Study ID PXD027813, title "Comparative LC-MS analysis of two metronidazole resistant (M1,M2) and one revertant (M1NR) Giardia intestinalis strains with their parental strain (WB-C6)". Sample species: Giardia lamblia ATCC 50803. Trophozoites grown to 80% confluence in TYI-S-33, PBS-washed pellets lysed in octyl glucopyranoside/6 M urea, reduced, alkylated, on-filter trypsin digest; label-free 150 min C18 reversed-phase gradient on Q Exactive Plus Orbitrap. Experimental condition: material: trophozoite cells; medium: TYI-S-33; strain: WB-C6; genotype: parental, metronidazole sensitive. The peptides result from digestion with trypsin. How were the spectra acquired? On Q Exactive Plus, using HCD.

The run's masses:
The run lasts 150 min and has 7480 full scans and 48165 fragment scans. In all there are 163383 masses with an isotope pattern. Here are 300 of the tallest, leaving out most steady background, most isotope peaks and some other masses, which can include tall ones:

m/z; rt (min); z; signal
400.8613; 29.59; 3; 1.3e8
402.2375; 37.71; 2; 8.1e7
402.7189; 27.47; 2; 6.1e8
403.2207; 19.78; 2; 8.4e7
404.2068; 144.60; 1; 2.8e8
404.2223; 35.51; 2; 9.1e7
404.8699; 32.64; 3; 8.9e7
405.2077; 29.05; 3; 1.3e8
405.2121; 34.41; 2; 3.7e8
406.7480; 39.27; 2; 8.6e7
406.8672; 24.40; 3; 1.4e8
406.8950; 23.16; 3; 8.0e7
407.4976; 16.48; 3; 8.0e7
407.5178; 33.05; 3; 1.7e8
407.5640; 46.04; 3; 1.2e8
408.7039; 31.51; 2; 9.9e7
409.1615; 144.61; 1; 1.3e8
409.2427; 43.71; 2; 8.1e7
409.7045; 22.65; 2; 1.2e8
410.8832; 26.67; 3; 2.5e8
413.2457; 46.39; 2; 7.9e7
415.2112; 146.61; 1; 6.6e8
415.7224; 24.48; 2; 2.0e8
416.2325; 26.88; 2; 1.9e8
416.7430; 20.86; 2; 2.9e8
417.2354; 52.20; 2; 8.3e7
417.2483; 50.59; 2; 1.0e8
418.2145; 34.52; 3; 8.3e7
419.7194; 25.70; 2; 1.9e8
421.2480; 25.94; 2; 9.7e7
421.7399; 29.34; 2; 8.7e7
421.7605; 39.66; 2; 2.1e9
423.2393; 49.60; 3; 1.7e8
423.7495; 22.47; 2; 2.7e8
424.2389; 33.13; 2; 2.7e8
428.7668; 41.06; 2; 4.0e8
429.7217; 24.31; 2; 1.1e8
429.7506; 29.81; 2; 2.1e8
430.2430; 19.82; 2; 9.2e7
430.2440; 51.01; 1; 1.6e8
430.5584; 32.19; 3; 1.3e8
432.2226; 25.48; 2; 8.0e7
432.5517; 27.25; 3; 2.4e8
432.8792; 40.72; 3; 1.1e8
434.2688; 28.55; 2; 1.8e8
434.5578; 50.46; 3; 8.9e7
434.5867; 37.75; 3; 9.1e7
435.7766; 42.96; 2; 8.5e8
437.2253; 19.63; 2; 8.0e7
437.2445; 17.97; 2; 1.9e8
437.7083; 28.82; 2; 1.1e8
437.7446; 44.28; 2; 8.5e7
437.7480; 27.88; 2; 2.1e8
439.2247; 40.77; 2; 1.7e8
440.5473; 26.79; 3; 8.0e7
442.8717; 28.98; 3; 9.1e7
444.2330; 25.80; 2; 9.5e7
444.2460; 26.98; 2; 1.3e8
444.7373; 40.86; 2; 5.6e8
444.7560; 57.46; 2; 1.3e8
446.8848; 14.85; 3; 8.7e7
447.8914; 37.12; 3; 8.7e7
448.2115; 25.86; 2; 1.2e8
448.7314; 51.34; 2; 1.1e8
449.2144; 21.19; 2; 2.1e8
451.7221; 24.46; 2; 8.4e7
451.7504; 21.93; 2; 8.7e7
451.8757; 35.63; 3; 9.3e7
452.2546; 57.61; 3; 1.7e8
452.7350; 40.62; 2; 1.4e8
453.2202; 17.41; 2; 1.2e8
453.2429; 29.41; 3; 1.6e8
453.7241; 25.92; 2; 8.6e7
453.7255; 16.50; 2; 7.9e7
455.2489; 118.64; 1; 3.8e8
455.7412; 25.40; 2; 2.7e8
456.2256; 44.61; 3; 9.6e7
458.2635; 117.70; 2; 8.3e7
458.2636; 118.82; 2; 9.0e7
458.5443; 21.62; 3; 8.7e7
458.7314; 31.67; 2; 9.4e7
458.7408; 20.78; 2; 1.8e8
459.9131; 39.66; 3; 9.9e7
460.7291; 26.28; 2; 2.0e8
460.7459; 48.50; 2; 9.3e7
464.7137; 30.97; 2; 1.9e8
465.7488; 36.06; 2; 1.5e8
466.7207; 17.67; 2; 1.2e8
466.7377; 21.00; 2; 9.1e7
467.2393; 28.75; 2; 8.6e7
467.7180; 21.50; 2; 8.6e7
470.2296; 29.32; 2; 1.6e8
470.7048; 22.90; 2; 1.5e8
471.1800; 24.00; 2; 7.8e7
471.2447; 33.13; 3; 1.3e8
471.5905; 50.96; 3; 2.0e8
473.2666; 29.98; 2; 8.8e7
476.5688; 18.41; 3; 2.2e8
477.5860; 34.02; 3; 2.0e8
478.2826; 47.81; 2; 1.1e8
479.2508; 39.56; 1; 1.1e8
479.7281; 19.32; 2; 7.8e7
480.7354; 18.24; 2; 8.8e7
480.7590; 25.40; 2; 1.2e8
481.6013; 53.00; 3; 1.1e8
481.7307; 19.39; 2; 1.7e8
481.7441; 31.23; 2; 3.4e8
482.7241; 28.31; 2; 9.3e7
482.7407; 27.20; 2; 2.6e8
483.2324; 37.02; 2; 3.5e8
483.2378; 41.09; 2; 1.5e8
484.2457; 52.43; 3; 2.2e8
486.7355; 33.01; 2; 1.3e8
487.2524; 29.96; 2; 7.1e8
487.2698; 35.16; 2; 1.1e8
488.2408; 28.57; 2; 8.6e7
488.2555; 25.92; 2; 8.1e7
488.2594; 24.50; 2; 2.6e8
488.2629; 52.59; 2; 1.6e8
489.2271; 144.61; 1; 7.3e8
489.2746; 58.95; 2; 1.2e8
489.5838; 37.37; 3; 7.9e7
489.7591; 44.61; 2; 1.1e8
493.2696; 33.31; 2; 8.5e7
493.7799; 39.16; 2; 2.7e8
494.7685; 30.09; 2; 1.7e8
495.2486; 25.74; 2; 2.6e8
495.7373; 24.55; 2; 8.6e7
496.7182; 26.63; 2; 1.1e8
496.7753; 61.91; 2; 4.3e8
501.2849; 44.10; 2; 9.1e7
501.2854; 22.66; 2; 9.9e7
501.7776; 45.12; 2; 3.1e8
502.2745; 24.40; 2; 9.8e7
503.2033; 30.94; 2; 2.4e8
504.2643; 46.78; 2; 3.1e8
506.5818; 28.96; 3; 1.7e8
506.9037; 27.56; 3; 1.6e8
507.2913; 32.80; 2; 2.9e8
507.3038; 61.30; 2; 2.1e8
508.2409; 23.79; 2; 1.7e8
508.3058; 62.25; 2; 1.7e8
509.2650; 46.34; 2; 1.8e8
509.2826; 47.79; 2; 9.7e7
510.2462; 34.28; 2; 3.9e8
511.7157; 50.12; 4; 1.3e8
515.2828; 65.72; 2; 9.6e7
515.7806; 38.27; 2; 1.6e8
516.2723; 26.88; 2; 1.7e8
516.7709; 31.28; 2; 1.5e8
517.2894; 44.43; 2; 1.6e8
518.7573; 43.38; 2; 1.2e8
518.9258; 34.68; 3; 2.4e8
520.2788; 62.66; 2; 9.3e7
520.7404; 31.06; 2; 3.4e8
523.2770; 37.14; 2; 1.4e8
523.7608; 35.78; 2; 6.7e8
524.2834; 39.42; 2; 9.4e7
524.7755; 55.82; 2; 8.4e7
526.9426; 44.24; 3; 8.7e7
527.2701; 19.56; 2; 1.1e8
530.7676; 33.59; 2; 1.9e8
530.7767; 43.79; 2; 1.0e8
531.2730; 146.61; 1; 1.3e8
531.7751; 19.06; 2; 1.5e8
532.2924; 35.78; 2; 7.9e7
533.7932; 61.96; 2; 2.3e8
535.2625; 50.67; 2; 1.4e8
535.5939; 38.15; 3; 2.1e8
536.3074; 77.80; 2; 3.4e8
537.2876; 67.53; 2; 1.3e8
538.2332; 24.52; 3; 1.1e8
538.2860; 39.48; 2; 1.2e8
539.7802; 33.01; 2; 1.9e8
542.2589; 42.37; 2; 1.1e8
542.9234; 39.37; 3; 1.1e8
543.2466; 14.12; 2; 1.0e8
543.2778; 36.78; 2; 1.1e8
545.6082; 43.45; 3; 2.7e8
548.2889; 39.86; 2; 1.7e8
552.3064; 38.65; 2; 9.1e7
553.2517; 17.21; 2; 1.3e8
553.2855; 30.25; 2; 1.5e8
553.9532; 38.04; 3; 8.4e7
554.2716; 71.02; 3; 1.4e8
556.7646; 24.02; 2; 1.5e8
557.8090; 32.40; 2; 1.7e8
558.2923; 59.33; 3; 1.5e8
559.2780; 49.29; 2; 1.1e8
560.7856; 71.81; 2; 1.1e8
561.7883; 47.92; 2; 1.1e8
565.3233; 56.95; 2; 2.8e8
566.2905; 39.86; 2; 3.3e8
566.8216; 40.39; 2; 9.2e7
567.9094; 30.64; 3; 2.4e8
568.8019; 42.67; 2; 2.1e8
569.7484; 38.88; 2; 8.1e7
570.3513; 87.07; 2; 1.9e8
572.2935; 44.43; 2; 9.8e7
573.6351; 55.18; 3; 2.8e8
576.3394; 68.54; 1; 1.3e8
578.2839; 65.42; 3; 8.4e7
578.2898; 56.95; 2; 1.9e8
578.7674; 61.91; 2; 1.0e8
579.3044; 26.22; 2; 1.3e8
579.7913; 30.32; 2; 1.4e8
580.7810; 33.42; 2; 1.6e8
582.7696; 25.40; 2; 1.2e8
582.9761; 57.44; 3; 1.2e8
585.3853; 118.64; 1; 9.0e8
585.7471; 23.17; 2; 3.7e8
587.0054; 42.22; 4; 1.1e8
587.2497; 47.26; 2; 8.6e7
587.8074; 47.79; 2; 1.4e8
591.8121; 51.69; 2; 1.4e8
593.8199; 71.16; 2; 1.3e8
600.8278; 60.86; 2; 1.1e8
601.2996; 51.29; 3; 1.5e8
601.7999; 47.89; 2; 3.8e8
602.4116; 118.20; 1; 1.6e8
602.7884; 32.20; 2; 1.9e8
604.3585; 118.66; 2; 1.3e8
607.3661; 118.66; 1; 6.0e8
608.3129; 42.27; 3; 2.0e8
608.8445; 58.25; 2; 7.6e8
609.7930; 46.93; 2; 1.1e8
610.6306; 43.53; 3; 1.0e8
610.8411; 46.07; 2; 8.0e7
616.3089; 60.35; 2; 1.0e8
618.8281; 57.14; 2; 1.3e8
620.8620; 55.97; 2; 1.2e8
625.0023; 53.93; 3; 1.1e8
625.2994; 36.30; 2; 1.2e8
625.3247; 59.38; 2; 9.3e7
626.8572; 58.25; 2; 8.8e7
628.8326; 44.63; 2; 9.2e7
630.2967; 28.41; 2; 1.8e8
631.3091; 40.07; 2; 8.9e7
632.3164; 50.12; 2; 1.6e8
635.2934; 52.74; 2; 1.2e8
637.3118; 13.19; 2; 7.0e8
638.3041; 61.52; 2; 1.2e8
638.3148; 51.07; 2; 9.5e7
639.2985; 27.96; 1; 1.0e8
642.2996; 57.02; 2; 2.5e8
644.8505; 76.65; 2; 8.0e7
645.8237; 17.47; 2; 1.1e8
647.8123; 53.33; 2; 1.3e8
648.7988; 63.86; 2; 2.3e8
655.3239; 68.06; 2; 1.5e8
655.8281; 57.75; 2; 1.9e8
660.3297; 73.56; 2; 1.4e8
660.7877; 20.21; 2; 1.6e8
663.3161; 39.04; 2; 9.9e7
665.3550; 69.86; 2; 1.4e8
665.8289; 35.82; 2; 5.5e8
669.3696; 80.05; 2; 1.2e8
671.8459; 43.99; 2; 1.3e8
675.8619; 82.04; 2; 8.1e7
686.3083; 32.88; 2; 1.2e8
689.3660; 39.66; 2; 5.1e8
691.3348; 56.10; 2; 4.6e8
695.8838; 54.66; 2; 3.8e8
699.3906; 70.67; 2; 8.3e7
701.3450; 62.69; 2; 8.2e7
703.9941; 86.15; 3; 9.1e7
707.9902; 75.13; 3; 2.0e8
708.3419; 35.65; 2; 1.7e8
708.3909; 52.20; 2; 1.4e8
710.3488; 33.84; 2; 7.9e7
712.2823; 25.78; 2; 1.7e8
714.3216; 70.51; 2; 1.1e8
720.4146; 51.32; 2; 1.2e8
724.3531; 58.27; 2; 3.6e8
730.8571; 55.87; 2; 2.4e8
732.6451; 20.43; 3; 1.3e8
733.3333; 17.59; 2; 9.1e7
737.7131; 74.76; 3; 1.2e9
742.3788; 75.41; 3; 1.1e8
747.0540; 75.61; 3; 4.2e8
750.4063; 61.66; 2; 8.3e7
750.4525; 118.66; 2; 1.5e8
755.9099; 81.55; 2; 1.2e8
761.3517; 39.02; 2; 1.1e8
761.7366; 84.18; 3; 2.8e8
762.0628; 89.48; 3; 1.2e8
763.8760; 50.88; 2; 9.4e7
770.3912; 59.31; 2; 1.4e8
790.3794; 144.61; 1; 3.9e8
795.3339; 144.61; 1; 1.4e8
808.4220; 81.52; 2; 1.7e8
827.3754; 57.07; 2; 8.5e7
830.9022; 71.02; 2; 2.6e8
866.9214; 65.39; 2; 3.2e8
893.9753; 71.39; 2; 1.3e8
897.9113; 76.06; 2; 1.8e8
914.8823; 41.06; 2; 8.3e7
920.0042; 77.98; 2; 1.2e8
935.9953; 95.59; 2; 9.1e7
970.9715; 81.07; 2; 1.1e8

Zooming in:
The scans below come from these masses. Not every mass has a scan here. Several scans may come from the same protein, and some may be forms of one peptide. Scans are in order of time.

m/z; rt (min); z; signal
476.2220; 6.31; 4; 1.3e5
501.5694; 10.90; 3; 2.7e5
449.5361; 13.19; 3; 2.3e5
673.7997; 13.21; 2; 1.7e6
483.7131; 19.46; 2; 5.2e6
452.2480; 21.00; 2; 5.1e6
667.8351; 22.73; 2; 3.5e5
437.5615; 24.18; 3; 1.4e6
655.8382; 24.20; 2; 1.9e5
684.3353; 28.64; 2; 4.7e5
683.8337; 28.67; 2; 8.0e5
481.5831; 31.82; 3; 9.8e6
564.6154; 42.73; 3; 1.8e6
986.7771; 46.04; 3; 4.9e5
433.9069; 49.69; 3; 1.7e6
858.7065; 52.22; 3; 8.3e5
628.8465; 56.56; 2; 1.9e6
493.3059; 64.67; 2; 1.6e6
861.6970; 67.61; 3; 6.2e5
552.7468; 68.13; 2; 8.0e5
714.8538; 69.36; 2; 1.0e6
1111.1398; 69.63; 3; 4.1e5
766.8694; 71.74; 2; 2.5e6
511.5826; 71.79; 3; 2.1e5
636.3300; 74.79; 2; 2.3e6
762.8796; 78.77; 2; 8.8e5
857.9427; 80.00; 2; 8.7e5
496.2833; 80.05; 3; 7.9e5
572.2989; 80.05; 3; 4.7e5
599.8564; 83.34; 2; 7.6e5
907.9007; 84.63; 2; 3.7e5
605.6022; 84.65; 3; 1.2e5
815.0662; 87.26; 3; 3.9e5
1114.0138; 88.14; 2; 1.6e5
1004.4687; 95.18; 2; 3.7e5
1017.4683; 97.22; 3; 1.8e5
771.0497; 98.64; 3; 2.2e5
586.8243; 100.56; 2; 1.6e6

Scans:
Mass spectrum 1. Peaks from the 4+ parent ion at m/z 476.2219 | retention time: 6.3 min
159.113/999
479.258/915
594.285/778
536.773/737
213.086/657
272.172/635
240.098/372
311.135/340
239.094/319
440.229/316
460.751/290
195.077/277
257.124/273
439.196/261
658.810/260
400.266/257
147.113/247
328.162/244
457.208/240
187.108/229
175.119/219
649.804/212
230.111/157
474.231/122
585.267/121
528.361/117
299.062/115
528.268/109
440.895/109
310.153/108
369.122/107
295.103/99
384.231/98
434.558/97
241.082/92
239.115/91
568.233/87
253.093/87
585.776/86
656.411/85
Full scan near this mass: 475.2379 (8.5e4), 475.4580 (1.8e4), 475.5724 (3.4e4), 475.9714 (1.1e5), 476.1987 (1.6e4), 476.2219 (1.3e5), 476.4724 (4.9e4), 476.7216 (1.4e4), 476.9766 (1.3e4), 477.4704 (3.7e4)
Putative IDs:
1. QQAEQEDDGDEQKKPR with an M+1 precursor (prob. 99%)
Annotation: 175.119 -> y1 | 239.115 -> b2-H2O | 240.098 -> b2-NH3 | 257.124 -> b2 | 272.172 -> y2 | 310.153 -> b3-H2O | 311.135 -> b3-NH3 | 328.162 -> b3 | 384.231 -> y6-H2O^2+ | 400.266 -> y3 | 439.196 -> b4-H2O | 457.208 -> b4 | 479.258 -> y8^2+ | 528.361 -> y4 | 536.773 -> y9^2+ | 568.233 -> b5-NH3 | 585.267 -> b5 | 585.776 -> y10-NH3^2+ | 594.285 -> y10^2+ | 649.804 -> y11-H2O^2+ | 658.810 -> y11^2+

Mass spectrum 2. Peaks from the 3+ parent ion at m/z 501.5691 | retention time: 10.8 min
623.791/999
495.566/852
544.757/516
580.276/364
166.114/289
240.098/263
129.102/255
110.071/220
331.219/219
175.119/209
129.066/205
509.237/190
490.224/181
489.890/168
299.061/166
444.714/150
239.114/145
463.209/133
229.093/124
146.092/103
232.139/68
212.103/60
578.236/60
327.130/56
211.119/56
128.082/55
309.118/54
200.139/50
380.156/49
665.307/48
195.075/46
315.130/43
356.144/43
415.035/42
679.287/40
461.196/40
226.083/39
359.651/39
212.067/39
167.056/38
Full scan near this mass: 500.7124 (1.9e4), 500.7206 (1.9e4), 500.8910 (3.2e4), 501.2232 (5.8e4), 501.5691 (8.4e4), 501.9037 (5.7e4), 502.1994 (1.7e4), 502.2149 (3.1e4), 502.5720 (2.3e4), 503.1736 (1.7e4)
Putative IDs:
1. QQSAAENAEQDRR (prob. 99%)
Annotation: 166.114 -> y2^2+ | 175.119 -> y1 | 239.114 -> b2-H2O | 240.098 -> b2-NH3 | 315.130 -> internal AEN | 327.130 -> b3-NH3 | 331.219 -> y2 | 444.714 -> y7^2+ | 495.566 -> precursor-H2O^3+ | 509.237 -> y8^2+ | 544.757 -> y9^2+ | 580.276 -> y10^2+ | 623.791 -> y11^2+

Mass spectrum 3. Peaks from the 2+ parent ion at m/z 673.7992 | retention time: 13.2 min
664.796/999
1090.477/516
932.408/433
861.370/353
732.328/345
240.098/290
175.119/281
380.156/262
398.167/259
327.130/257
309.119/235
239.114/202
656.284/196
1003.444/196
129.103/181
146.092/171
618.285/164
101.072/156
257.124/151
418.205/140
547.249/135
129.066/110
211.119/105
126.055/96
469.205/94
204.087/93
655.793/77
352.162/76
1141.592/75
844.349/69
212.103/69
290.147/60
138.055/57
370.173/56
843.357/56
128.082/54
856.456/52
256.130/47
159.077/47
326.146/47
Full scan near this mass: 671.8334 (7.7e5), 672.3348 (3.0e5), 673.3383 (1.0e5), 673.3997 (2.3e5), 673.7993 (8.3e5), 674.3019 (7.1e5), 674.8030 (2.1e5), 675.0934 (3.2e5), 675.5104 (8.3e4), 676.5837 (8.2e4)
Putative IDs:
1. QQSAAENAEQDR (prob. 99%)
Annotation: 101.072 -> a1 | 159.077 -> internal SA | 175.119 -> y1 | 239.114 -> b2-H2O | 240.098 -> b2-NH3 | 257.124 -> b2 | 290.147 -> y2 | 326.146 -> b3-H2O | 327.130 -> b3-NH3 | 398.167 -> b4-NH3 | 418.205 -> y3 | 469.205 -> b5-NH3 | 547.249 -> y4 | 618.285 -> y5 | 664.796 -> precursor-H2O^2+ | 732.328 -> y6 | 843.357 -> y7-H2O | 844.349 -> y7-NH3 | 861.370 -> y7 | 932.408 -> y8 | 1003.444 -> y9 | 1090.477 -> y10

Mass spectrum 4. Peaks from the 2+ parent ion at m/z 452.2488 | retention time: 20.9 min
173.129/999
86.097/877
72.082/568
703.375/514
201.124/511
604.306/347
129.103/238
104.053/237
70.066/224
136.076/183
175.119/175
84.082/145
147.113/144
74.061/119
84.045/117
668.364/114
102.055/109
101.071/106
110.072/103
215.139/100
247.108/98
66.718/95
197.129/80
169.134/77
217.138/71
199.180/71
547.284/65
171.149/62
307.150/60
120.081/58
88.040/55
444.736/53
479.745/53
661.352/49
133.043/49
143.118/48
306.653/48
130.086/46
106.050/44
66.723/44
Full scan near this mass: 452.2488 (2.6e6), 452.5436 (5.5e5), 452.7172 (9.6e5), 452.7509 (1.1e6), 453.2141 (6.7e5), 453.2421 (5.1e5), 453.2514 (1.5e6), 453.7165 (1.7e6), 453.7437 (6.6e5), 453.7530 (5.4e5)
Putative IDs:
1. TVVGGESVR (prob. 99%)
Annotation: 72.082 -> immonium V | 74.061 -> a1 | 84.045 -> immonium E-H2O | 102.055 -> immonium E | 173.129 -> a2 | 175.119 -> y1 | 201.124 -> b2 | 547.284 -> y5 | 604.306 -> y6 | 703.375 -> y7

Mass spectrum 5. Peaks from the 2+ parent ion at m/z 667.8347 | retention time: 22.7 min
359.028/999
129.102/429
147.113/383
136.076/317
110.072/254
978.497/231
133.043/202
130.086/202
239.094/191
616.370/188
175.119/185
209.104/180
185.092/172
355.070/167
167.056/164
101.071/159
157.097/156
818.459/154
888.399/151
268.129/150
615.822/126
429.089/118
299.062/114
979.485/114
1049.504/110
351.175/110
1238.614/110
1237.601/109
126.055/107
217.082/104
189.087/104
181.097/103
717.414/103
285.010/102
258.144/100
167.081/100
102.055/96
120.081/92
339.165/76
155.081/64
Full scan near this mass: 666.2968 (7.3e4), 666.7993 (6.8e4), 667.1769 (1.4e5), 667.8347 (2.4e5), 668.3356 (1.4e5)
Putative IDs:
1. PSTAC(+57.02)TTPATTVK (prob. 99%)
Annotation: 129.102 -> y1-H2O | 130.086 -> y1-NH3 | 133.043 -> immonium C(cam) | 147.113 -> y1 | 157.097 -> a2 | 167.081 -> b2-H2O | 185.092 -> b2 | 258.144 -> a3 | 268.129 -> b3-H2O | 339.165 -> b4-H2O | 616.370 -> y6 | 717.414 -> y7 | 818.459 -> y8 | 978.497 -> y9 | 1237.601 -> y12 | 1238.614 -> y12 isotope

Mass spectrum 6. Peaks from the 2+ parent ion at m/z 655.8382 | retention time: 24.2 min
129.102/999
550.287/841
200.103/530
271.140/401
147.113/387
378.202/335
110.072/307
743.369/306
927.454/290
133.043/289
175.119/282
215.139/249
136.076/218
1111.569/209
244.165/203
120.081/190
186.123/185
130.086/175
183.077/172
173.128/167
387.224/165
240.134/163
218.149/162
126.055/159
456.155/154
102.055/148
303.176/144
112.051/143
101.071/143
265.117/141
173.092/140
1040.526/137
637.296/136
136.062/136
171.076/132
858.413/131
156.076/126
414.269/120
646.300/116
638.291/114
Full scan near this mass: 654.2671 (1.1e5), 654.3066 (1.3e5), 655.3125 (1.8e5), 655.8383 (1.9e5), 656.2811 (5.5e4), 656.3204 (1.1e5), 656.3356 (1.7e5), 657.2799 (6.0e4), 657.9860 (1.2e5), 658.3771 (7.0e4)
Putative IDs:
1. AQALSAENHELK (prob. 85%)
Annotation: 101.071 -> immonium Q | 102.055 -> immonium E | 110.072 -> immonium H | 129.102 -> y1-H2O | 130.086 -> y1-NH3 | 147.113 -> y1 | 183.077 -> b2-NH3 | 200.103 -> b2 | 271.140 -> b3 | 927.454 -> y8 | 1040.526 -> y9 | 1111.569 -> y10

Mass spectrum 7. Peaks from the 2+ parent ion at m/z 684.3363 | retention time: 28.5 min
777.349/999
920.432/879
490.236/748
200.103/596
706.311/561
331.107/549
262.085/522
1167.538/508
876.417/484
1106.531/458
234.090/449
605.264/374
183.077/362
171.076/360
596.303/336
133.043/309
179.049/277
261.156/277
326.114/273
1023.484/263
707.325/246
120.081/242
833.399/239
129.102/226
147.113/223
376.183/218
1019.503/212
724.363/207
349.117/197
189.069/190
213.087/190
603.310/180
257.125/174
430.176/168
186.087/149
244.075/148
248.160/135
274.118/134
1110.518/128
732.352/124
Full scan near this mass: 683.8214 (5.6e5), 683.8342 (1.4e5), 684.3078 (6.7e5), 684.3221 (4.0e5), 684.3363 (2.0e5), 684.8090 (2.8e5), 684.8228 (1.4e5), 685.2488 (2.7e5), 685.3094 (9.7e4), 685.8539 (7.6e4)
Putative IDs:
1. ETANNLQGQYTK with an M+1 precursor (prob. 80%)
Annotation: 129.102 -> y1-H2O | 147.113 -> y1 | 213.087 -> b2-H2O | 248.160 -> y2 | 596.303 -> y5 | 707.325 -> y6-NH3 | 724.363 -> y6

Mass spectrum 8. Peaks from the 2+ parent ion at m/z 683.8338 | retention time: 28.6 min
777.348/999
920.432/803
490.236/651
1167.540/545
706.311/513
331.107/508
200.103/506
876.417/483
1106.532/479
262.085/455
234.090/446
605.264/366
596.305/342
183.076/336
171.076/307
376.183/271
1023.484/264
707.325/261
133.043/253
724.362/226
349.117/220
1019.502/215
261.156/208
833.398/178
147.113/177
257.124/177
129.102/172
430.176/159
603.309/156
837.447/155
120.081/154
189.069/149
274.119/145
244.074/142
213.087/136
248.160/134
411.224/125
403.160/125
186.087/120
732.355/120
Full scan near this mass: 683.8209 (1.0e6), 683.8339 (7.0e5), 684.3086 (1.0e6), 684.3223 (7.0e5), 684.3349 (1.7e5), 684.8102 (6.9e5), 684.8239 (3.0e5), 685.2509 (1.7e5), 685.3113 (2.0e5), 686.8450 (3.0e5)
Putative IDs:
1. ETANNLQGQYTK (prob. 90%)
Annotation: 129.102 -> y1-H2O | 147.113 -> y1 | 213.087 -> b2-H2O | 248.160 -> y2 | 411.224 -> y3 | 596.305 -> y5 | 724.362 -> y6 | 837.447 -> y7

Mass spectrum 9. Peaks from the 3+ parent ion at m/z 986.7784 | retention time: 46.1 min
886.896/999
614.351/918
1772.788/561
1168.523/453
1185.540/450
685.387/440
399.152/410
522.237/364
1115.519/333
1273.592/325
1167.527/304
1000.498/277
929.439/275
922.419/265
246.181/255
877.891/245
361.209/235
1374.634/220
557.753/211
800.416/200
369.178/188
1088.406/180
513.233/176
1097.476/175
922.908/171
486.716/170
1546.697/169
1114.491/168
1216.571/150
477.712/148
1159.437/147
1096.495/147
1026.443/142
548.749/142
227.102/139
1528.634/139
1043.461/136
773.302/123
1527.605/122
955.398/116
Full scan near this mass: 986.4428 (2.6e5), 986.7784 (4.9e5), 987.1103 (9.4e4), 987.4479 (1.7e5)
Putative IDs:
1. QQKEEEEAAAAPEGDTGTDAEDAPGVDVK with an M+1 precursor (prob. 99%)
Annotation: 227.102 -> internal PE | 246.181 -> y2 | 361.209 -> y3 | 369.178 -> internal AAPE | 399.152 -> internal PEGD | 477.712 -> b8-H2O^2+ | 486.716 -> b8^2+ | 513.233 -> b9-H2O^2+ | 522.237 -> b9^2+ | 548.749 -> b10-H2O^2+ | 557.753 -> b10^2+ | 614.351 -> y6 | 685.387 -> y7 | 800.416 -> y8 | 877.891 -> y18-H2O^2+ | 886.896 -> y18^2+ | 922.419 -> y19^2+ | 955.398 -> b8-NH3 | 1000.498 -> y10 | 1026.443 -> b9-NH3 | 1043.461 -> b9 | 1096.495 -> b10-H2O | 1097.476 -> b10-NH3 | 1114.491 -> b10 | 1115.519 -> y11 | 1167.527 -> b11-H2O | 1168.523 -> b11-NH3 | 1185.540 -> b11 | 1216.571 -> y12 | 1273.592 -> y13 | 1374.634 -> y14 | 1546.697 -> y16 | 1772.788 -> y18

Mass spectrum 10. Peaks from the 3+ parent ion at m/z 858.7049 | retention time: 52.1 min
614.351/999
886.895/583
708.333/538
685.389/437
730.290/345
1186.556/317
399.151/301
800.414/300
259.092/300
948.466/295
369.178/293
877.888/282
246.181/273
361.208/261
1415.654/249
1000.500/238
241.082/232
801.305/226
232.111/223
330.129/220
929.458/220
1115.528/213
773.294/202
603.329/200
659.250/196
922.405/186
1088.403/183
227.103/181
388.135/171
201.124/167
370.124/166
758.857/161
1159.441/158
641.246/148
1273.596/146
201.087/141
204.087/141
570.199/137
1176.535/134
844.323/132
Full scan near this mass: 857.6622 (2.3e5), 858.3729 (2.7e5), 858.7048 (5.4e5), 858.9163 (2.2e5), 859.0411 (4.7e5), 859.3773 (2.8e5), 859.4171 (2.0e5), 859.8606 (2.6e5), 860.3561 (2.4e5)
Putative IDs:
1. EEEEAAAAPEGDTGTDAEDAPGVDVK with an M+1 precursor (prob. 99%)
Annotation: 201.087 -> internal EA | 227.103 -> internal PE | 241.082 -> b2-H2O | 246.181 -> y2 | 259.092 -> b2 | 330.129 -> internal EEA | 361.208 -> y3 | 369.178 -> internal AAPE | 370.124 -> b3-H2O | 388.135 -> b3 | 399.151 -> internal PEGD | 570.199 -> b5-H2O | 614.351 -> y6 | 641.246 -> b6-H2O | 659.250 -> b6 | 685.389 -> y7 | 730.290 -> b7 | 800.414 -> y8 | 877.888 -> y18-H2O^2+ | 886.895 -> y18^2+ | 922.405 -> y19^2+ | 929.458 -> y9 | 1000.500 -> y10 | 1115.528 -> y11 | 1273.596 -> y13

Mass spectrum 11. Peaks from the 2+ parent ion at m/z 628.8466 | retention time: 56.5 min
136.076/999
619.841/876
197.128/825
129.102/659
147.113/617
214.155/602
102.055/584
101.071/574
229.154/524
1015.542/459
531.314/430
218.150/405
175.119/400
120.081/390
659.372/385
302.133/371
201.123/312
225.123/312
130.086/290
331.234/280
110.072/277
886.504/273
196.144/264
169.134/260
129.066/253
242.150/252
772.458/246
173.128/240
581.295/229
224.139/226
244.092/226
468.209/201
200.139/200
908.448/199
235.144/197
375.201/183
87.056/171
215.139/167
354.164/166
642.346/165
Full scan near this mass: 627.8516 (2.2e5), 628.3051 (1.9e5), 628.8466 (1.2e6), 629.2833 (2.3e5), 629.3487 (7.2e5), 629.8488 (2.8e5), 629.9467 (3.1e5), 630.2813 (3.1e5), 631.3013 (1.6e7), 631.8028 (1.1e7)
Putative IDs:
1. QLENLQAELAK (prob. 99%)
Annotation: 87.056 -> immonium N | 101.071 -> a1 | 102.055 -> immonium E | 129.102 -> y1-H2O | 130.086 -> y1-NH3 | 147.113 -> y1 | 200.139 -> y2-H2O | 201.123 -> y2-NH3 | 214.155 -> a2 | 218.150 -> y2 | 224.139 -> b2-H2O | 225.123 -> b2-NH3 | 242.150 -> b2 | 244.092 -> internal EN | 331.234 -> y3 | 354.164 -> b3-NH3 | 468.209 -> b4-NH3 | 531.314 -> y5 | 581.295 -> b5-NH3 | 619.841 -> precursor-H2O^2+ | 642.346 -> y6-NH3 | 659.372 -> y6 | 772.458 -> y7 | 886.504 -> y8 | 908.448 -> b8-H2O | 1015.542 -> y9

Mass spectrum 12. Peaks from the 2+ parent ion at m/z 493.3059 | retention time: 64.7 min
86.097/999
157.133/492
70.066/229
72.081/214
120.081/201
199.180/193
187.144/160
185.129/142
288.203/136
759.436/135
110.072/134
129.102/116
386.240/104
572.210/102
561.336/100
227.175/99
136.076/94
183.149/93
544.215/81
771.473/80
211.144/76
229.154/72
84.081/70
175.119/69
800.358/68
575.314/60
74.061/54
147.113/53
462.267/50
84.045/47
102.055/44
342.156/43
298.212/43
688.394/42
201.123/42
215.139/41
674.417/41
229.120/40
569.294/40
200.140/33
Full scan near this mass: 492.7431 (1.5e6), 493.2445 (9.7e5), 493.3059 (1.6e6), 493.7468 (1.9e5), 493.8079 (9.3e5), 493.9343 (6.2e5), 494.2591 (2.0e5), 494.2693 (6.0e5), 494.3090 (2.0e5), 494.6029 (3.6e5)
Putative IDs:
1. TLPLVSSLR (prob. 90%)
Annotation: 70.066 -> immonium P | 72.081 -> immonium V | 74.061 -> a1 | 86.097 -> immonium L/I | 175.119 -> y1 | 183.149 -> internal LP-CO | 187.144 -> a2 | 201.123 -> internal SL | 211.144 -> internal LP | 215.139 -> b2 | 288.203 -> y2 | 386.240 -> y7^2+ | 462.267 -> y4 | 561.336 -> y5 | 674.417 -> y6 | 771.473 -> y7

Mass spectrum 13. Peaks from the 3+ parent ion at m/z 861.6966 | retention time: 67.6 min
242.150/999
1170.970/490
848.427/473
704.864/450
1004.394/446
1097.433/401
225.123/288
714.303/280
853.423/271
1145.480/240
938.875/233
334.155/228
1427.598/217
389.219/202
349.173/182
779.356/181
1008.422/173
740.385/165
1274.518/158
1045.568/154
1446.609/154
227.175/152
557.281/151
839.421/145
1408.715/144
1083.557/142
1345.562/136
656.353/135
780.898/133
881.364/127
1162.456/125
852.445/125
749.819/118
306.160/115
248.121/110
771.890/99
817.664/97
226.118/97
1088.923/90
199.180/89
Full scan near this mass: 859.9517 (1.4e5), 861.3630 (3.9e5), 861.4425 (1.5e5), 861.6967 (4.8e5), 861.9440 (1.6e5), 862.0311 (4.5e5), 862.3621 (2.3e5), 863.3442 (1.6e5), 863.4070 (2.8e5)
Putative IDs:
1. IQFWMDDAETAEHNDNSTQSDK with an M+1 precursor (prob. 99%)
Annotation: 225.123 -> b2-NH3 | 242.150 -> b2 | 306.160 -> internal FW-CO | 334.155 -> internal FW | 349.173 -> y3 | 389.219 -> b3 | 779.356 -> y7 | 881.364 -> y16^2+ | 938.875 -> y17^2+ | 1004.394 -> y18^2+ | 1008.422 -> y9 | 1088.923 -> y19-NH3^2+ | 1097.433 -> y19^2+ | 1145.480 -> y10 | 1162.456 -> y20-NH3^2+ | 1170.970 -> y20^2+ | 1274.518 -> y11 | 1345.562 -> y12 | 1446.609 -> y13

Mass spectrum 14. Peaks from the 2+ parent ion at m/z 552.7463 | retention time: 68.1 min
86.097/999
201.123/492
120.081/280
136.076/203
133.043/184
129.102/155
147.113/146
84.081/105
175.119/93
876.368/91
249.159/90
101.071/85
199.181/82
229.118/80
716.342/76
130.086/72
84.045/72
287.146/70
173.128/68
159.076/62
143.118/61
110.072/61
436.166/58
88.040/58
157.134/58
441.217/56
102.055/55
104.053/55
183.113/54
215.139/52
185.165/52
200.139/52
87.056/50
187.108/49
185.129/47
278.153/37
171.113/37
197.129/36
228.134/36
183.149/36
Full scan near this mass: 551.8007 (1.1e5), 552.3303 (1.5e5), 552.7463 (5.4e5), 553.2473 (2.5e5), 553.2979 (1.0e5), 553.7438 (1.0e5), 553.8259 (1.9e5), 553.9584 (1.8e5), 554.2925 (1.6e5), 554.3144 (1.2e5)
Putative IDs:
1. DLC(+57.02)FQYMK (prob. 99%)
Annotation: 84.045 -> immonium Q-NH3 | 84.081 -> immonium K-NH3 | 86.097 -> immonium L/I | 88.040 -> a1 | 101.071 -> immonium Q | 104.053 -> immonium M | 120.081 -> immonium F | 129.102 -> y1-H2O | 130.086 -> y1-NH3 | 133.043 -> immonium C(cam) | 136.076 -> immonium Y | 147.113 -> y1 | 201.123 -> a2 | 229.118 -> b2 | 278.153 -> y2 | 436.166 -> internal C(+57.02)FQ | 441.217 -> y3 | 716.342 -> y5 | 876.368 -> y6

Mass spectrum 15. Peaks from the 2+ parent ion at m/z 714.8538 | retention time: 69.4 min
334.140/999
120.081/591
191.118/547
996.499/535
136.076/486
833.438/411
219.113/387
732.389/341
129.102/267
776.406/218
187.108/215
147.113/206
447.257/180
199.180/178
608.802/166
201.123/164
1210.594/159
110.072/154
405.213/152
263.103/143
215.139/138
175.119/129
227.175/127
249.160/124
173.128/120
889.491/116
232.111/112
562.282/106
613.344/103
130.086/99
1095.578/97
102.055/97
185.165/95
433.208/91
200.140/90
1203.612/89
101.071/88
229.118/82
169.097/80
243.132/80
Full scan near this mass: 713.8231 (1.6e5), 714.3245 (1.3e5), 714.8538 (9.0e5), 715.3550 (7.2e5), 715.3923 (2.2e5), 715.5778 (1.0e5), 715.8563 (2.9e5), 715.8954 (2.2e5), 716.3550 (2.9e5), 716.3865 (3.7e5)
Putative IDs:
1. AFDVYTGLDSNVK (prob. 99%)
Annotation: 120.081 -> immonium F | 129.102 -> y1-H2O | 130.086 -> y1-NH3 | 136.076 -> immonium Y | 147.113 -> y1 | 191.118 -> a2 | 201.123 -> internal LD-CO | 219.113 -> b2 | 229.118 -> internal LD | 263.103 -> internal FD | 334.140 -> b3 | 405.213 -> a4 | 433.208 -> b4 | 447.257 -> y4 | 562.282 -> y5 | 732.389 -> y7 | 833.438 -> y8 | 996.499 -> y9 | 1095.578 -> y10 | 1210.594 -> y11

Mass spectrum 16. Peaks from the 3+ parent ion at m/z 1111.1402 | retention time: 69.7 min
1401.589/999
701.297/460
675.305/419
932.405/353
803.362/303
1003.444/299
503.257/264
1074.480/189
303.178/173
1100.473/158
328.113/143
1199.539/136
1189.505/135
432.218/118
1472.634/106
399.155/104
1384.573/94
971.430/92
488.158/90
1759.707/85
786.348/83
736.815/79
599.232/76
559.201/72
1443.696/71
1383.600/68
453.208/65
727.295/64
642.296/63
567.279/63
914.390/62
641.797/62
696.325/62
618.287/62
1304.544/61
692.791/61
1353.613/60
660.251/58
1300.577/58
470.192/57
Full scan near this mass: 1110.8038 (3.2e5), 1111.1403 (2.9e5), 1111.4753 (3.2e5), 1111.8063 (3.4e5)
Putative IDs:
1. EVANGLEEEEVTAAEGDDAPDDAAEQGDAEQR with an M+1 precursor (prob. 99%)
Annotation: 303.178 -> y2 | 328.113 -> internal PDD | 432.218 -> y3 | 453.208 -> b5-H2O | 503.257 -> y4 | 567.279 -> b6-NH3 | 599.232 -> internal PDDAAE | 618.287 -> y5 | 675.305 -> y6 | 692.791 -> y13-NH3^2+ | 696.325 -> b7-NH3 | 701.297 -> y13^2+ | 736.815 -> y14^2+ | 803.362 -> y7 | 914.390 -> y8-H2O | 932.405 -> y8 | 971.430 -> b9 | 1003.444 -> y9 | 1074.480 -> y10 | 1100.473 -> b10 | 1189.505 -> y11 | 1199.539 -> b11 | 1300.577 -> b12 | 1304.544 -> y12 | 1353.613 -> b13-H2O | 1384.573 -> y13-NH3 | 1401.589 -> y13 | 1472.634 -> y14 | 1759.707 -> y17

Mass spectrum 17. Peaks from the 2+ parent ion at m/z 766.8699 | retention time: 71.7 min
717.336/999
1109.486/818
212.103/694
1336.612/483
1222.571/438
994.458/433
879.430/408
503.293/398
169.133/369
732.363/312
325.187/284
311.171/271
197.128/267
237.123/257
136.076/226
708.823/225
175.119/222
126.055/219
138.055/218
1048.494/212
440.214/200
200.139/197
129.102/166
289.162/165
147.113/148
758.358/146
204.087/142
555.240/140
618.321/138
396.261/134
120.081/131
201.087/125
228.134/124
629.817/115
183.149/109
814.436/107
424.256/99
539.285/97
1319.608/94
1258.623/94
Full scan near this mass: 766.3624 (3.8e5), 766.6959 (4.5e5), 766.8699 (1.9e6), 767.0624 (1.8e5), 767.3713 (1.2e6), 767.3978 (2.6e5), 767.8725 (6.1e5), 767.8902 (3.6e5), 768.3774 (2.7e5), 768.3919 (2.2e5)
Putative IDs:
1. VPNLDDFNDTINR (prob. 99%)
Annotation: 120.081 -> immonium F | 169.133 -> a2 | 175.119 -> y1 | 197.128 -> b2 | 200.139 -> internal NL-CO | 212.103 -> internal PN | 228.134 -> internal NL | 289.162 -> y2 | 311.171 -> b3 | 325.187 -> internal PNL | 396.261 -> a4 | 424.256 -> b4 | 440.214 -> internal PNLD | 503.293 -> y4 | 539.285 -> b5 | 555.240 -> y9^2+ | 618.321 -> y5 | 708.823 -> y12-NH3^2+ | 717.336 -> y12^2+ | 732.363 -> y6 | 758.358 -> precursor-NH3^2+ | 879.430 -> y7 | 994.458 -> y8 | 1109.486 -> y9 | 1222.571 -> y10 | 1336.612 -> y11

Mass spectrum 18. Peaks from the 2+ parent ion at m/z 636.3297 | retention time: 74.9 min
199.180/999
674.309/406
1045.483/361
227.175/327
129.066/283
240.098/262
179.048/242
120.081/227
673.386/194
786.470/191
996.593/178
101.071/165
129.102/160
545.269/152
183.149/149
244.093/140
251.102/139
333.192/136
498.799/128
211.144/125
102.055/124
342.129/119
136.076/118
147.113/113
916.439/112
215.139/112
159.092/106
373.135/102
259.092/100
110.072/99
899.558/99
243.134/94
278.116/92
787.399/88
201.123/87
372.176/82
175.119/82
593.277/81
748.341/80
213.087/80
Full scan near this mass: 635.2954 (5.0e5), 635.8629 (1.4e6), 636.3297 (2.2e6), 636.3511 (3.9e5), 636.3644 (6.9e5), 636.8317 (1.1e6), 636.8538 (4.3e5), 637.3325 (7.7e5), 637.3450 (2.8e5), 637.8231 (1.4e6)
Putative IDs:
1. LIEELPDEWK (prob. 99%)
Annotation: 102.055 -> immonium E | 129.102 -> y1-H2O | 147.113 -> y1 | 159.092 -> immonium W | 199.180 -> a2 | 227.175 -> b2 | 333.192 -> y2 | 342.129 -> internal PDE | 372.176 -> internal IEE | 674.309 -> y5 | 787.399 -> y6 | 916.439 -> y7 | 1045.483 -> y8

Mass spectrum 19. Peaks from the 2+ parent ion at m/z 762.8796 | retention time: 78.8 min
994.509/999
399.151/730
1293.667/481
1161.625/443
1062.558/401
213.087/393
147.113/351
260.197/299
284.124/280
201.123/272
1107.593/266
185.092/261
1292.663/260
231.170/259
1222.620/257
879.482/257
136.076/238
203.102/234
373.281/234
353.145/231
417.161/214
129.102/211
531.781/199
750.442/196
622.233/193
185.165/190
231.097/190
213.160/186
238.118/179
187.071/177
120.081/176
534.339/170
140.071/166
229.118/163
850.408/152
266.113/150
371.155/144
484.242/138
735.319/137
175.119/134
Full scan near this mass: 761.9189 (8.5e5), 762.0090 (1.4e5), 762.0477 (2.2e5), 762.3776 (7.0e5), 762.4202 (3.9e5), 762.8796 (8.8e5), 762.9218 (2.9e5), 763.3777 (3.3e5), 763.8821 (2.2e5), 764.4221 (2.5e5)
Putative IDs:
1. ETADIDEYDVILK with an M+1 precursor (prob. 99%)
Annotation: 129.102 -> y1-H2O | 136.076 -> immonium Y | 147.113 -> y1 | 185.165 -> internal VI-CO | 187.071 -> internal AD | 201.123 -> internal DI-CO | 203.102 -> a2 | 213.087 -> b2-H2O | 213.160 -> internal VI | 229.118 -> internal DI | 231.097 -> b2 | 260.197 -> y2 | 284.124 -> b3-H2O | 373.281 -> y3 | 399.151 -> b4-H2O | 417.161 -> b4 | 750.442 -> y6 | 879.482 -> y7 | 994.509 -> y8 | 1107.593 -> y9 | 1222.620 -> y10 | 1293.667 -> y11

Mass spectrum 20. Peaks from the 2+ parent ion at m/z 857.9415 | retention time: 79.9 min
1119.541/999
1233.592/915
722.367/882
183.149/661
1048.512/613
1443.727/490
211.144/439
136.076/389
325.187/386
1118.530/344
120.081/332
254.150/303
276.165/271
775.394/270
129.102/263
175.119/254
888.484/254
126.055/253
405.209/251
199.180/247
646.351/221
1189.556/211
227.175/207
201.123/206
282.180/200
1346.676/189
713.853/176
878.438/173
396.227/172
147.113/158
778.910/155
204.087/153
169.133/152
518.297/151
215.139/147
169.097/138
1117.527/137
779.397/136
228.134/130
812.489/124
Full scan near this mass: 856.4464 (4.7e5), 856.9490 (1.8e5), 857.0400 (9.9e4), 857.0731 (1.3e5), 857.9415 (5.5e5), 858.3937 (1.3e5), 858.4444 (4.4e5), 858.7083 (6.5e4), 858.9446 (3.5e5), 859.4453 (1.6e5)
Putative IDs:
1. GTLPINAC(+57.02)LEQIETR (prob. 99%)
Annotation: 175.119 -> y1 | 183.149 -> internal LP-CO | 211.144 -> internal LP | 215.139 -> internal TL | 228.134 -> internal IN | 254.150 -> b3-H2O | 276.165 -> y2 | 325.187 -> internal PIN | 396.227 -> internal PINA | 405.209 -> y3 | 518.297 -> y4 | 646.351 -> y5 | 713.853 -> y12-NH3^2+ | 722.367 -> y12^2+ | 775.394 -> y6 | 778.910 -> y13^2+ | 888.484 -> y7 | 1048.512 -> y8 | 1119.541 -> y9 | 1233.592 -> y10 | 1346.676 -> y11 | 1443.727 -> y12

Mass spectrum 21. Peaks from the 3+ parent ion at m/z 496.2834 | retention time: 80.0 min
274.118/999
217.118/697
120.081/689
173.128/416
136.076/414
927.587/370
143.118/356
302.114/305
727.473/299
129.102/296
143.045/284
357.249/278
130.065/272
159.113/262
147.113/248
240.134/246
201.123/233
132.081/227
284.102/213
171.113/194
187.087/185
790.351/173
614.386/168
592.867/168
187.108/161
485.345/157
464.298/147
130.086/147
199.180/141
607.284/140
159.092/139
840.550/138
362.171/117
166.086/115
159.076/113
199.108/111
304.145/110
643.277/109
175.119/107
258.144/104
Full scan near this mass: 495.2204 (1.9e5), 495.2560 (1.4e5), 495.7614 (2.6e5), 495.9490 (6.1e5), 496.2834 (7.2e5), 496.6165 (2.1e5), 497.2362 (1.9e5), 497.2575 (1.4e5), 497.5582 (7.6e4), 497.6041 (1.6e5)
Putative IDs:
1. DWASVSLLEKPLK with an M+1 precursor (prob. 99%)
Annotation: 129.102 -> y1-H2O | 130.086 -> y1-NH3 | 147.113 -> y1 | 159.092 -> immonium W | 240.134 -> internal ASV-H2O | 258.144 -> internal ASV | 274.118 -> a2 | 284.102 -> b2-H2O | 302.114 -> b2 | 357.249 -> y3 | 464.298 -> y8^2+ | 485.345 -> y4 | 592.867 -> y11^2+ | 614.386 -> y5 | 727.473 -> y6 | 840.550 -> y7 | 927.587 -> y8

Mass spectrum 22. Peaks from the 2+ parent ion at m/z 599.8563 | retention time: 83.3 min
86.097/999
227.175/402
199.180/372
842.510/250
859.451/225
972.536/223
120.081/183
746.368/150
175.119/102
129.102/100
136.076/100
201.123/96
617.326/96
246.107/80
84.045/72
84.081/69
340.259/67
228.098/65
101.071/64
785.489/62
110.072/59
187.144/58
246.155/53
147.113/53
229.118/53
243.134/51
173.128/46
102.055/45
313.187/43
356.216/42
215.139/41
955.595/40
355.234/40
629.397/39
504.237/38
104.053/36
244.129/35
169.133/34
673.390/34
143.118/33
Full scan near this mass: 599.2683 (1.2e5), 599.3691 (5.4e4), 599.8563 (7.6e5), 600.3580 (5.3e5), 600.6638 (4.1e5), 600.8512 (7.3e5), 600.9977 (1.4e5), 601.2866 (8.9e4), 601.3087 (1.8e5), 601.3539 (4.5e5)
Putative IDs:
1. ILILELEEAR (prob. 99%)
Annotation: 84.045 -> immonium E-H2O | 86.097 -> immonium L/I | 102.055 -> immonium E | 175.119 -> y1 | 199.180 -> a2 | 215.139 -> internal LE-CO | 227.175 -> b2 | 243.134 -> internal LE | 246.155 -> y2 | 340.259 -> b3 | 356.216 -> internal ILE | 504.237 -> y4 | 617.326 -> y5 | 746.368 -> y6 | 859.451 -> y7 | 972.536 -> y8

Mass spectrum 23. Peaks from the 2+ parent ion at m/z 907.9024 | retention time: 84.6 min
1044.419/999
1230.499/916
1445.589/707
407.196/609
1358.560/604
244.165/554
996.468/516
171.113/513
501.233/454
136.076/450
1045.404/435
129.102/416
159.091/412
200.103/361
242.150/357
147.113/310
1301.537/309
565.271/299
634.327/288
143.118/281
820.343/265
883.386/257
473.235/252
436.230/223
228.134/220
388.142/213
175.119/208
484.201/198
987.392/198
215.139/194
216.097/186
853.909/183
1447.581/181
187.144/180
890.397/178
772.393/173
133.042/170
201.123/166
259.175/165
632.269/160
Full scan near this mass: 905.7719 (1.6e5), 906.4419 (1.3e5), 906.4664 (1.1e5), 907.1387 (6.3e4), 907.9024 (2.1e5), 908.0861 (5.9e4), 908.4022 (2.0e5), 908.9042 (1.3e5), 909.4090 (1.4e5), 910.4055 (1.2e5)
Putative IDs:
1. GLAQSGAWGC(+57.02)FDEFNR (prob. 99%)
Annotation: 133.042 -> immonium C(cam) | 143.118 -> a2 | 159.091 -> immonium W | 171.113 -> b2 | 175.119 -> y1 | 200.103 -> internal AQ | 216.097 -> internal QS | 242.150 -> b3 | 436.230 -> y3 | 565.271 -> y4 | 987.392 -> y7 | 1044.419 -> y8 | 1230.499 -> y9 | 1301.537 -> y10 | 1358.560 -> y11 | 1445.589 -> y12

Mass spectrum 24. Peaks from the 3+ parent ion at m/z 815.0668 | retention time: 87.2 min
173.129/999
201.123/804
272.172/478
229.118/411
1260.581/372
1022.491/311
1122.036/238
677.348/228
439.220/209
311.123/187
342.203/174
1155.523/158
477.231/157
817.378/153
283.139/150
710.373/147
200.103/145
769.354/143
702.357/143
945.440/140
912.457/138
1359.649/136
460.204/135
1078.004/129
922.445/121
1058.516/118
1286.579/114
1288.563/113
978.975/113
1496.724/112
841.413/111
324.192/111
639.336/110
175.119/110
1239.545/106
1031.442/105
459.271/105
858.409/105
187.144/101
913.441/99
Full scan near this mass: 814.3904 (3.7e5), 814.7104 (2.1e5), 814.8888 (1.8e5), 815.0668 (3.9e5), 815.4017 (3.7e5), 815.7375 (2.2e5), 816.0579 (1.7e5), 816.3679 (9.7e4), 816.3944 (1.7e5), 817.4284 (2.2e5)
Putative IDs:
1. SIAQSLEAFHVSDLQDNELGNR (prob. 99%)
Annotation: 173.129 -> a2 | 175.119 -> y1 | 200.103 -> internal AQ | 201.123 -> b2 | 229.118 -> internal DL | 459.271 -> y4 | 702.357 -> y6 | 817.378 -> y7 | 945.440 -> y8 | 978.975 -> y17^2+ | 1022.491 -> y18^2+ | 1058.516 -> y9 | 1122.036 -> y20^2+ | 1260.581 -> y11 | 1359.649 -> y12 | 1496.724 -> y13

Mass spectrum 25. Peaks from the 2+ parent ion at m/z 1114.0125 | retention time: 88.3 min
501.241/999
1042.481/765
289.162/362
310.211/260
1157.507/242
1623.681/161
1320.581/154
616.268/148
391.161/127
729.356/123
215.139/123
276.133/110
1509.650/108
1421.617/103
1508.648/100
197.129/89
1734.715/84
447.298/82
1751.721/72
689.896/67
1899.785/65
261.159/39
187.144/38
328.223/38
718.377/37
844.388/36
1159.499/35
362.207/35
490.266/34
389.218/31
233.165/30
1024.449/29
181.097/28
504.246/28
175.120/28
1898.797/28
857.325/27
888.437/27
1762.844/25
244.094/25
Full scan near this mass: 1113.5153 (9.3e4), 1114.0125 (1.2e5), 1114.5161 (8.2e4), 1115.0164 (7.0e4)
Putative IDs:
1. ITIFQDSTYDPTDLDPDNR with an M+1 precursor (prob. 99%)
Annotation: 175.120 -> y1 | 187.144 -> a2 | 197.129 -> b2-H2O | 215.139 -> b2 | 233.165 -> internal IF-CO | 244.094 -> internal QD | 261.159 -> internal IF | 276.133 -> internal FQ | 289.162 -> y2 | 310.211 -> b3-H2O | 328.223 -> b3 | 362.207 -> internal TIF | 389.218 -> internal IFQ | 391.161 -> internal FQD | 490.266 -> internal TIFQ | 501.241 -> y4 | 504.246 -> internal IFQD | 616.268 -> y5 | 718.377 -> b6 | 729.356 -> y6 | 1042.481 -> y9 | 1157.507 -> y10 | 1320.581 -> y11 | 1421.617 -> y12 | 1508.648 -> y13 | 1509.650 -> y13 isotope | 1623.681 -> y14 | 1734.715 -> y15-NH3 | 1751.721 -> y15 | 1898.797 -> y16 | 1899.785 -> y16 isotope

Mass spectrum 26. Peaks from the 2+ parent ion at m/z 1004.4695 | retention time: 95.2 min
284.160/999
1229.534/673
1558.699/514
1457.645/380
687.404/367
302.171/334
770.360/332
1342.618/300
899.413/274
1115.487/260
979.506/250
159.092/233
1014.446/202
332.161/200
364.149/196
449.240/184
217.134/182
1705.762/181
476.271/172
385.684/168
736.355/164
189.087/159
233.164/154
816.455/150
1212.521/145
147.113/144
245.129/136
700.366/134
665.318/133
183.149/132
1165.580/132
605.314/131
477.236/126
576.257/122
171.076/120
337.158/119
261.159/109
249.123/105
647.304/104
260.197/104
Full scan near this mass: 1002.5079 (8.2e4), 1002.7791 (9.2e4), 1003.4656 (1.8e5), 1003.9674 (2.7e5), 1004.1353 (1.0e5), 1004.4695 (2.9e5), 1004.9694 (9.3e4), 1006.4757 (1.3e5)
Putative IDs:
1. STLFTDINTDYMEDTIK with an M+1 precursor (prob. 99%)
Annotation: 147.113 -> y1 | 171.076 -> b2-H2O | 189.087 -> b2 | 233.164 -> internal LF-CO | 249.123 -> internal FT | 260.197 -> y2 | 261.159 -> internal LF | 284.160 -> b3-H2O | 302.171 -> b3 | 364.149 -> internal FTD | 449.240 -> b4 | 476.271 -> y4 | 477.236 -> internal LFTD | 605.314 -> y5 | 647.304 -> b6-H2O | 665.318 -> b6 | 736.355 -> y6 | 899.413 -> y7 | 1014.446 -> y8 | 1115.487 -> y9 | 1229.534 -> y10 | 1342.618 -> y11 | 1457.645 -> y12 | 1558.699 -> y13 | 1705.762 -> y14

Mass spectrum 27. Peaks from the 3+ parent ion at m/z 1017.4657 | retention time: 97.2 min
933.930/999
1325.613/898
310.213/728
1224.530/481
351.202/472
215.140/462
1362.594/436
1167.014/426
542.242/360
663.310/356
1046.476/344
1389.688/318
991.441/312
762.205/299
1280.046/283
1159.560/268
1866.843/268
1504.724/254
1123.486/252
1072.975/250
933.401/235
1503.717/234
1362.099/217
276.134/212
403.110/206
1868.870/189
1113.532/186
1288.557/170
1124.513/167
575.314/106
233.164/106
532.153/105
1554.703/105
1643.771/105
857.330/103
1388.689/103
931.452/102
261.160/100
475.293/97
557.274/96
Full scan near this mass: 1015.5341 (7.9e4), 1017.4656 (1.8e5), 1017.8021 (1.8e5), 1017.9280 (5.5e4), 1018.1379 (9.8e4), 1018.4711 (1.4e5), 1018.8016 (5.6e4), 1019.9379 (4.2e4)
Putative IDs:
1. ITIFQDSTYDPTDLDPDNRFETDFGK (prob. 90%)
Annotation: 215.140 -> b2 | 233.164 -> internal IF-CO | 261.160 -> internal IF | 276.134 -> internal FQ | 310.213 -> b3-H2O | 351.202 -> y3 | 475.293 -> b4 | 542.242 -> internal PTDLD | 557.274 -> y9^2+ | 663.310 -> y11^2+ | 933.930 -> y16^2+ | 991.441 -> y17^2+ | 1072.975 -> y18^2+ | 1113.532 -> y9 | 1123.486 -> y19^2+ | 1167.014 -> y20^2+ | 1224.530 -> y21^2+ | 1280.046 -> y22-NH3^2+ | 1288.557 -> y22^2+ | 1325.613 -> y11 | 1362.099 -> y23^2+ | 1362.594 -> y23^2+ isotope | 1866.843 -> y16

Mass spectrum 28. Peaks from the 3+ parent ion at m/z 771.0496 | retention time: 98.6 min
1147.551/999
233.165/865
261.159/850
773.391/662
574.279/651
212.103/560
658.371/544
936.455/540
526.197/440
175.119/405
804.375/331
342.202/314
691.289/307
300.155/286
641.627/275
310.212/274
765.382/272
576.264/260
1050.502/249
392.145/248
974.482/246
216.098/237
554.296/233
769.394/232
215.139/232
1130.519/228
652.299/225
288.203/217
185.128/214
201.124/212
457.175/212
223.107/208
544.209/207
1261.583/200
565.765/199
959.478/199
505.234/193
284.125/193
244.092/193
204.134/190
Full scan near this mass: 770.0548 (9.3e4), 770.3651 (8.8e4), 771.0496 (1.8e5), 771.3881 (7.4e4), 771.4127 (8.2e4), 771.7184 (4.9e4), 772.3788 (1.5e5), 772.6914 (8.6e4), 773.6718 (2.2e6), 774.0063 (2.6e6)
Putative IDs:
1. IFIDEFLATNPNYDQQNLR (prob. 99%)
Annotation: 175.119 -> y1 | 185.128 -> internal LA | 212.103 -> internal NP | 216.098 -> internal TN | 233.165 -> a2 | 244.092 -> internal DQ | 261.159 -> b2 | 288.203 -> y2 | 392.145 -> internal DEF | 565.765 -> y9-NH3^2+ | 574.279 -> y9^2+ | 765.382 -> b6 | 773.391 -> y6 | 936.455 -> y7 | 1050.502 -> y8 | 1130.519 -> y9-NH3 | 1147.551 -> y9 | 1261.583 -> y10

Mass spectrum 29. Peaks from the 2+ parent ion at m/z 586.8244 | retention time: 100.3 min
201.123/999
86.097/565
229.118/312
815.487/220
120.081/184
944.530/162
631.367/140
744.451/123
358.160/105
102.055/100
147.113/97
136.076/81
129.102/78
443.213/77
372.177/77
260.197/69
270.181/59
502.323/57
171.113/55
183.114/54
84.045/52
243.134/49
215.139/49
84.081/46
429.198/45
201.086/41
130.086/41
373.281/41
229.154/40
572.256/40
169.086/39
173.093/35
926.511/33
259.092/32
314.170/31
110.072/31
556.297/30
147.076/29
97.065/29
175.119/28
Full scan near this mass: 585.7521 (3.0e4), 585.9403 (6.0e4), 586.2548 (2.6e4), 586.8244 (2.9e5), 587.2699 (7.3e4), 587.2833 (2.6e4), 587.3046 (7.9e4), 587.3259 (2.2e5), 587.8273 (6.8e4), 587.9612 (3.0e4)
Putative IDs:
1. DLEAIEEILK (prob. 99%)
Annotation: 84.045 -> immonium E-H2O | 84.081 -> immonium K-NH3 | 86.097 -> immonium L/I | 102.055 -> immonium E | 129.102 -> y1-H2O | 130.086 -> y1-NH3 | 147.113 -> y1 | 173.093 -> internal EA-CO | 201.086 -> internal EA | 201.123 -> a2 | 215.139 -> internal LE-CO | 229.118 -> b2 | 243.134 -> internal LE | 259.092 -> internal EE | 260.197 -> y2 | 314.170 -> internal LEA | 358.160 -> b3 | 372.177 -> internal IEE | 373.281 -> y3 | 429.198 -> b4 | 443.213 -> internal EAIE | 502.323 -> y4 | 631.367 -> y5 | 744.451 -> y6 | 815.487 -> y7 | 926.511 -> y8-H2O | 944.530 -> y8

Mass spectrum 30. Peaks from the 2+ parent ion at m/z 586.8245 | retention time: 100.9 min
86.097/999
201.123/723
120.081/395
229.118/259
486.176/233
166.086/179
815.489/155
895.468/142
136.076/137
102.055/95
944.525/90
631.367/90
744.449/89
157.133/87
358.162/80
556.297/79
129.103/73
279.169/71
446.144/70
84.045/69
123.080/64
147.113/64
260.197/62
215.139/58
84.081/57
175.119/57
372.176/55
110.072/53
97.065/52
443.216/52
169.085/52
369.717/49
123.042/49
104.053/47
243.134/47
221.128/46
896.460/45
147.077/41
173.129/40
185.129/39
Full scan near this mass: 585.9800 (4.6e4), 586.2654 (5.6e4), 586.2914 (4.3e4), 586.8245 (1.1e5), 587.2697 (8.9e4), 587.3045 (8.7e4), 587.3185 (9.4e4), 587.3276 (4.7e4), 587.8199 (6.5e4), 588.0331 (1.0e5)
The same precursor as scan 29. The peaks in common include that scan's b2, b3, y1, y2, y5, y6, y7 and y8.
Putative IDs:
1. DLEAIEEILK (prob. 99%)
Annotation: 84.045 -> immonium E-H2O | 84.081 -> immonium K-NH3 | 86.097 -> immonium L/I | 102.055 -> immonium E | 129.103 -> y1-H2O | 147.113 -> y1 | 157.133 -> internal AI-CO | 185.129 -> internal AI | 201.123 -> a2 | 215.139 -> internal LE-CO | 229.118 -> b2 | 243.134 -> internal LE | 260.197 -> y2 | 358.162 -> b3 | 372.176 -> internal IEE | 443.216 -> internal EAIE | 631.367 -> y5 | 744.449 -> y6 | 815.489 -> y7 | 944.525 -> y8

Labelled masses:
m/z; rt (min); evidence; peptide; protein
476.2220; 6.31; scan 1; QQAEQEDDGDEQKKPR with an M+1 precursor; Dynein heavy chain (A8BVW7)
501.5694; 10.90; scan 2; QQSAAENAEQDRR; Uncharacterized protein (A8BHF1)
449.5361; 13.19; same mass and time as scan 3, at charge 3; QQSAAENAEQDR; Uncharacterized protein (A8BHF1)
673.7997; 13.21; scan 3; QQSAAENAEQDR; Uncharacterized protein (A8BHF1)
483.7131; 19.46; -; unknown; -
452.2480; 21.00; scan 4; TVVGGESVR; Dynein heavy chain (A8BVW7)
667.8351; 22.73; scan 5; PSTAC(+57.02)TTPATTVK; Uncharacterized protein (A8BHF1)
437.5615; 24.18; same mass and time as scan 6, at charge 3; AQALSAENHELK; Uncharacterized protein (A8BHF1)
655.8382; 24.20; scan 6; AQALSAENHELK; Uncharacterized protein (A8BHF1)
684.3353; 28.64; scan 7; ETANNLQGQYTK with an M+1 precursor (uncertain); Uncharacterized protein (A8BHF1), if the peptide is right
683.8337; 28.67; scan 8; ETANNLQGQYTK; Uncharacterized protein (A8BHF1)
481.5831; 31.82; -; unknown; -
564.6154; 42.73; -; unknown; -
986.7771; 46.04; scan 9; QQKEEEEAAAAPEGDTGTDAEDAPGVDVK with an M+1 precursor; Dynein heavy chain (A8BVW7)
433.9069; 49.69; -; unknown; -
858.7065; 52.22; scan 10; EEEEAAAAPEGDTGTDAEDAPGVDVK with an M+1 precursor; Dynein heavy chain (A8BVW7)
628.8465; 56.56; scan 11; QLENLQAELAK; Dynein heavy chain (A8BVW7)
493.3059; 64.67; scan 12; TLPLVSSLR; Dynein heavy chain (A8BVW7)
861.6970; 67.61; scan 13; IQFWMDDAETAEHNDNSTQSDK with an M+1 precursor; Dynein heavy chain (A8BVW7)
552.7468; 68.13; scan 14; DLC(+57.02)FQYMK; Dynein heavy chain (A8BVW7)
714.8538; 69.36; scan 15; AFDVYTGLDSNVK; Dynein heavy chain (A8BVW7)
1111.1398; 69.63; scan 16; EVANGLEEEEVTAAEGDDAPDDAAEQGDAEQR with an M+1 precursor; Dynein heavy chain (A8BVW7)
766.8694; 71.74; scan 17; VPNLDDFNDTINR; Dynein heavy chain (A8BVW7)
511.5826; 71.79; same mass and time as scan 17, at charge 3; VPNLDDFNDTINR; Dynein heavy chain (A8BVW7)
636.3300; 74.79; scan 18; LIEELPDEWK; Dynein heavy chain (A8BVW7)
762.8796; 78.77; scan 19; ETADIDEYDVILK with an M+1 precursor; Uncharacterized protein (A8BHF1)
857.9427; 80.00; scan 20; GTLPINAC(+57.02)LEQIETR; Dynein heavy chain (A8BVW7)
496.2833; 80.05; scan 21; DWASVSLLEKPLK with an M+1 precursor; Dynein heavy chain (A8BVW7)
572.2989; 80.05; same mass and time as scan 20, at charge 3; GTLPINAC(+57.02)LEQIETR; Dynein heavy chain (A8BVW7)
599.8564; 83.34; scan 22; ILILELEEAR; Uncharacterized protein (A8BHF1)
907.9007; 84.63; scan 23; GLAQSGAWGC(+57.02)FDEFNR; Dynein heavy chain (A8BVW7)
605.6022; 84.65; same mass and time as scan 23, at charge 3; GLAQSGAWGC(+57.02)FDEFNR; Dynein heavy chain (A8BVW7)
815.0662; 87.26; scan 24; SIAQSLEAFHVSDLQDNELGNR; Uncharacterized protein (A8BHF1)
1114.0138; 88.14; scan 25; ITIFQDSTYDPTDLDPDNR with an M+1 precursor; Dynein heavy chain (A8BVW7)
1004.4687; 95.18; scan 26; STLFTDINTDYMEDTIK with an M+1 precursor; Dynein heavy chain (A8BVW7)
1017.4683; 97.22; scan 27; ITIFQDSTYDPTDLDPDNRFETDFGK; Dynein heavy chain (A8BVW7)
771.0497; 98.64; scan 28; IFIDEFLATNPNYDQQNLR; Uncharacterized protein (A8BHF1)
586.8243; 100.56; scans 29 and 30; DLEAIEEILK; Dynein heavy chain (A8BVW7)

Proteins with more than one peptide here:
- Scans 1, 4, 9, 10, 11, 12, 13, 14, 15, 16, 17, 18, 20, 21, 23, 25, 26, 27, 29 and 30: 19 peptides of Dynein heavy chain (GL50803_00103059, A8BVW7). These scans cover residues 484-512, 608-633, 897-906, 955-982, 985-993, 1016-1047, 1117-1138, 1314-1329, 1351-1363, 1489-1498, 1628-1644, 1659-1671, 1676-1684, 1753-1760, 1905-1915 and 2241-2256 of its 2406 residues.
- Scans 2, 3, 5, 6, 8, 19, 22, 24 and 28: 9 peptides of Uncharacterized protein (GL50803_0094287, A8BHF1). These scans cover residues 230-242, 433-451, 535-546, 1206-1217, 1241-1253, 1273-1282, 1293-1305 and 1374-1395 of its 1428 residues. Scan 7 may belong here too.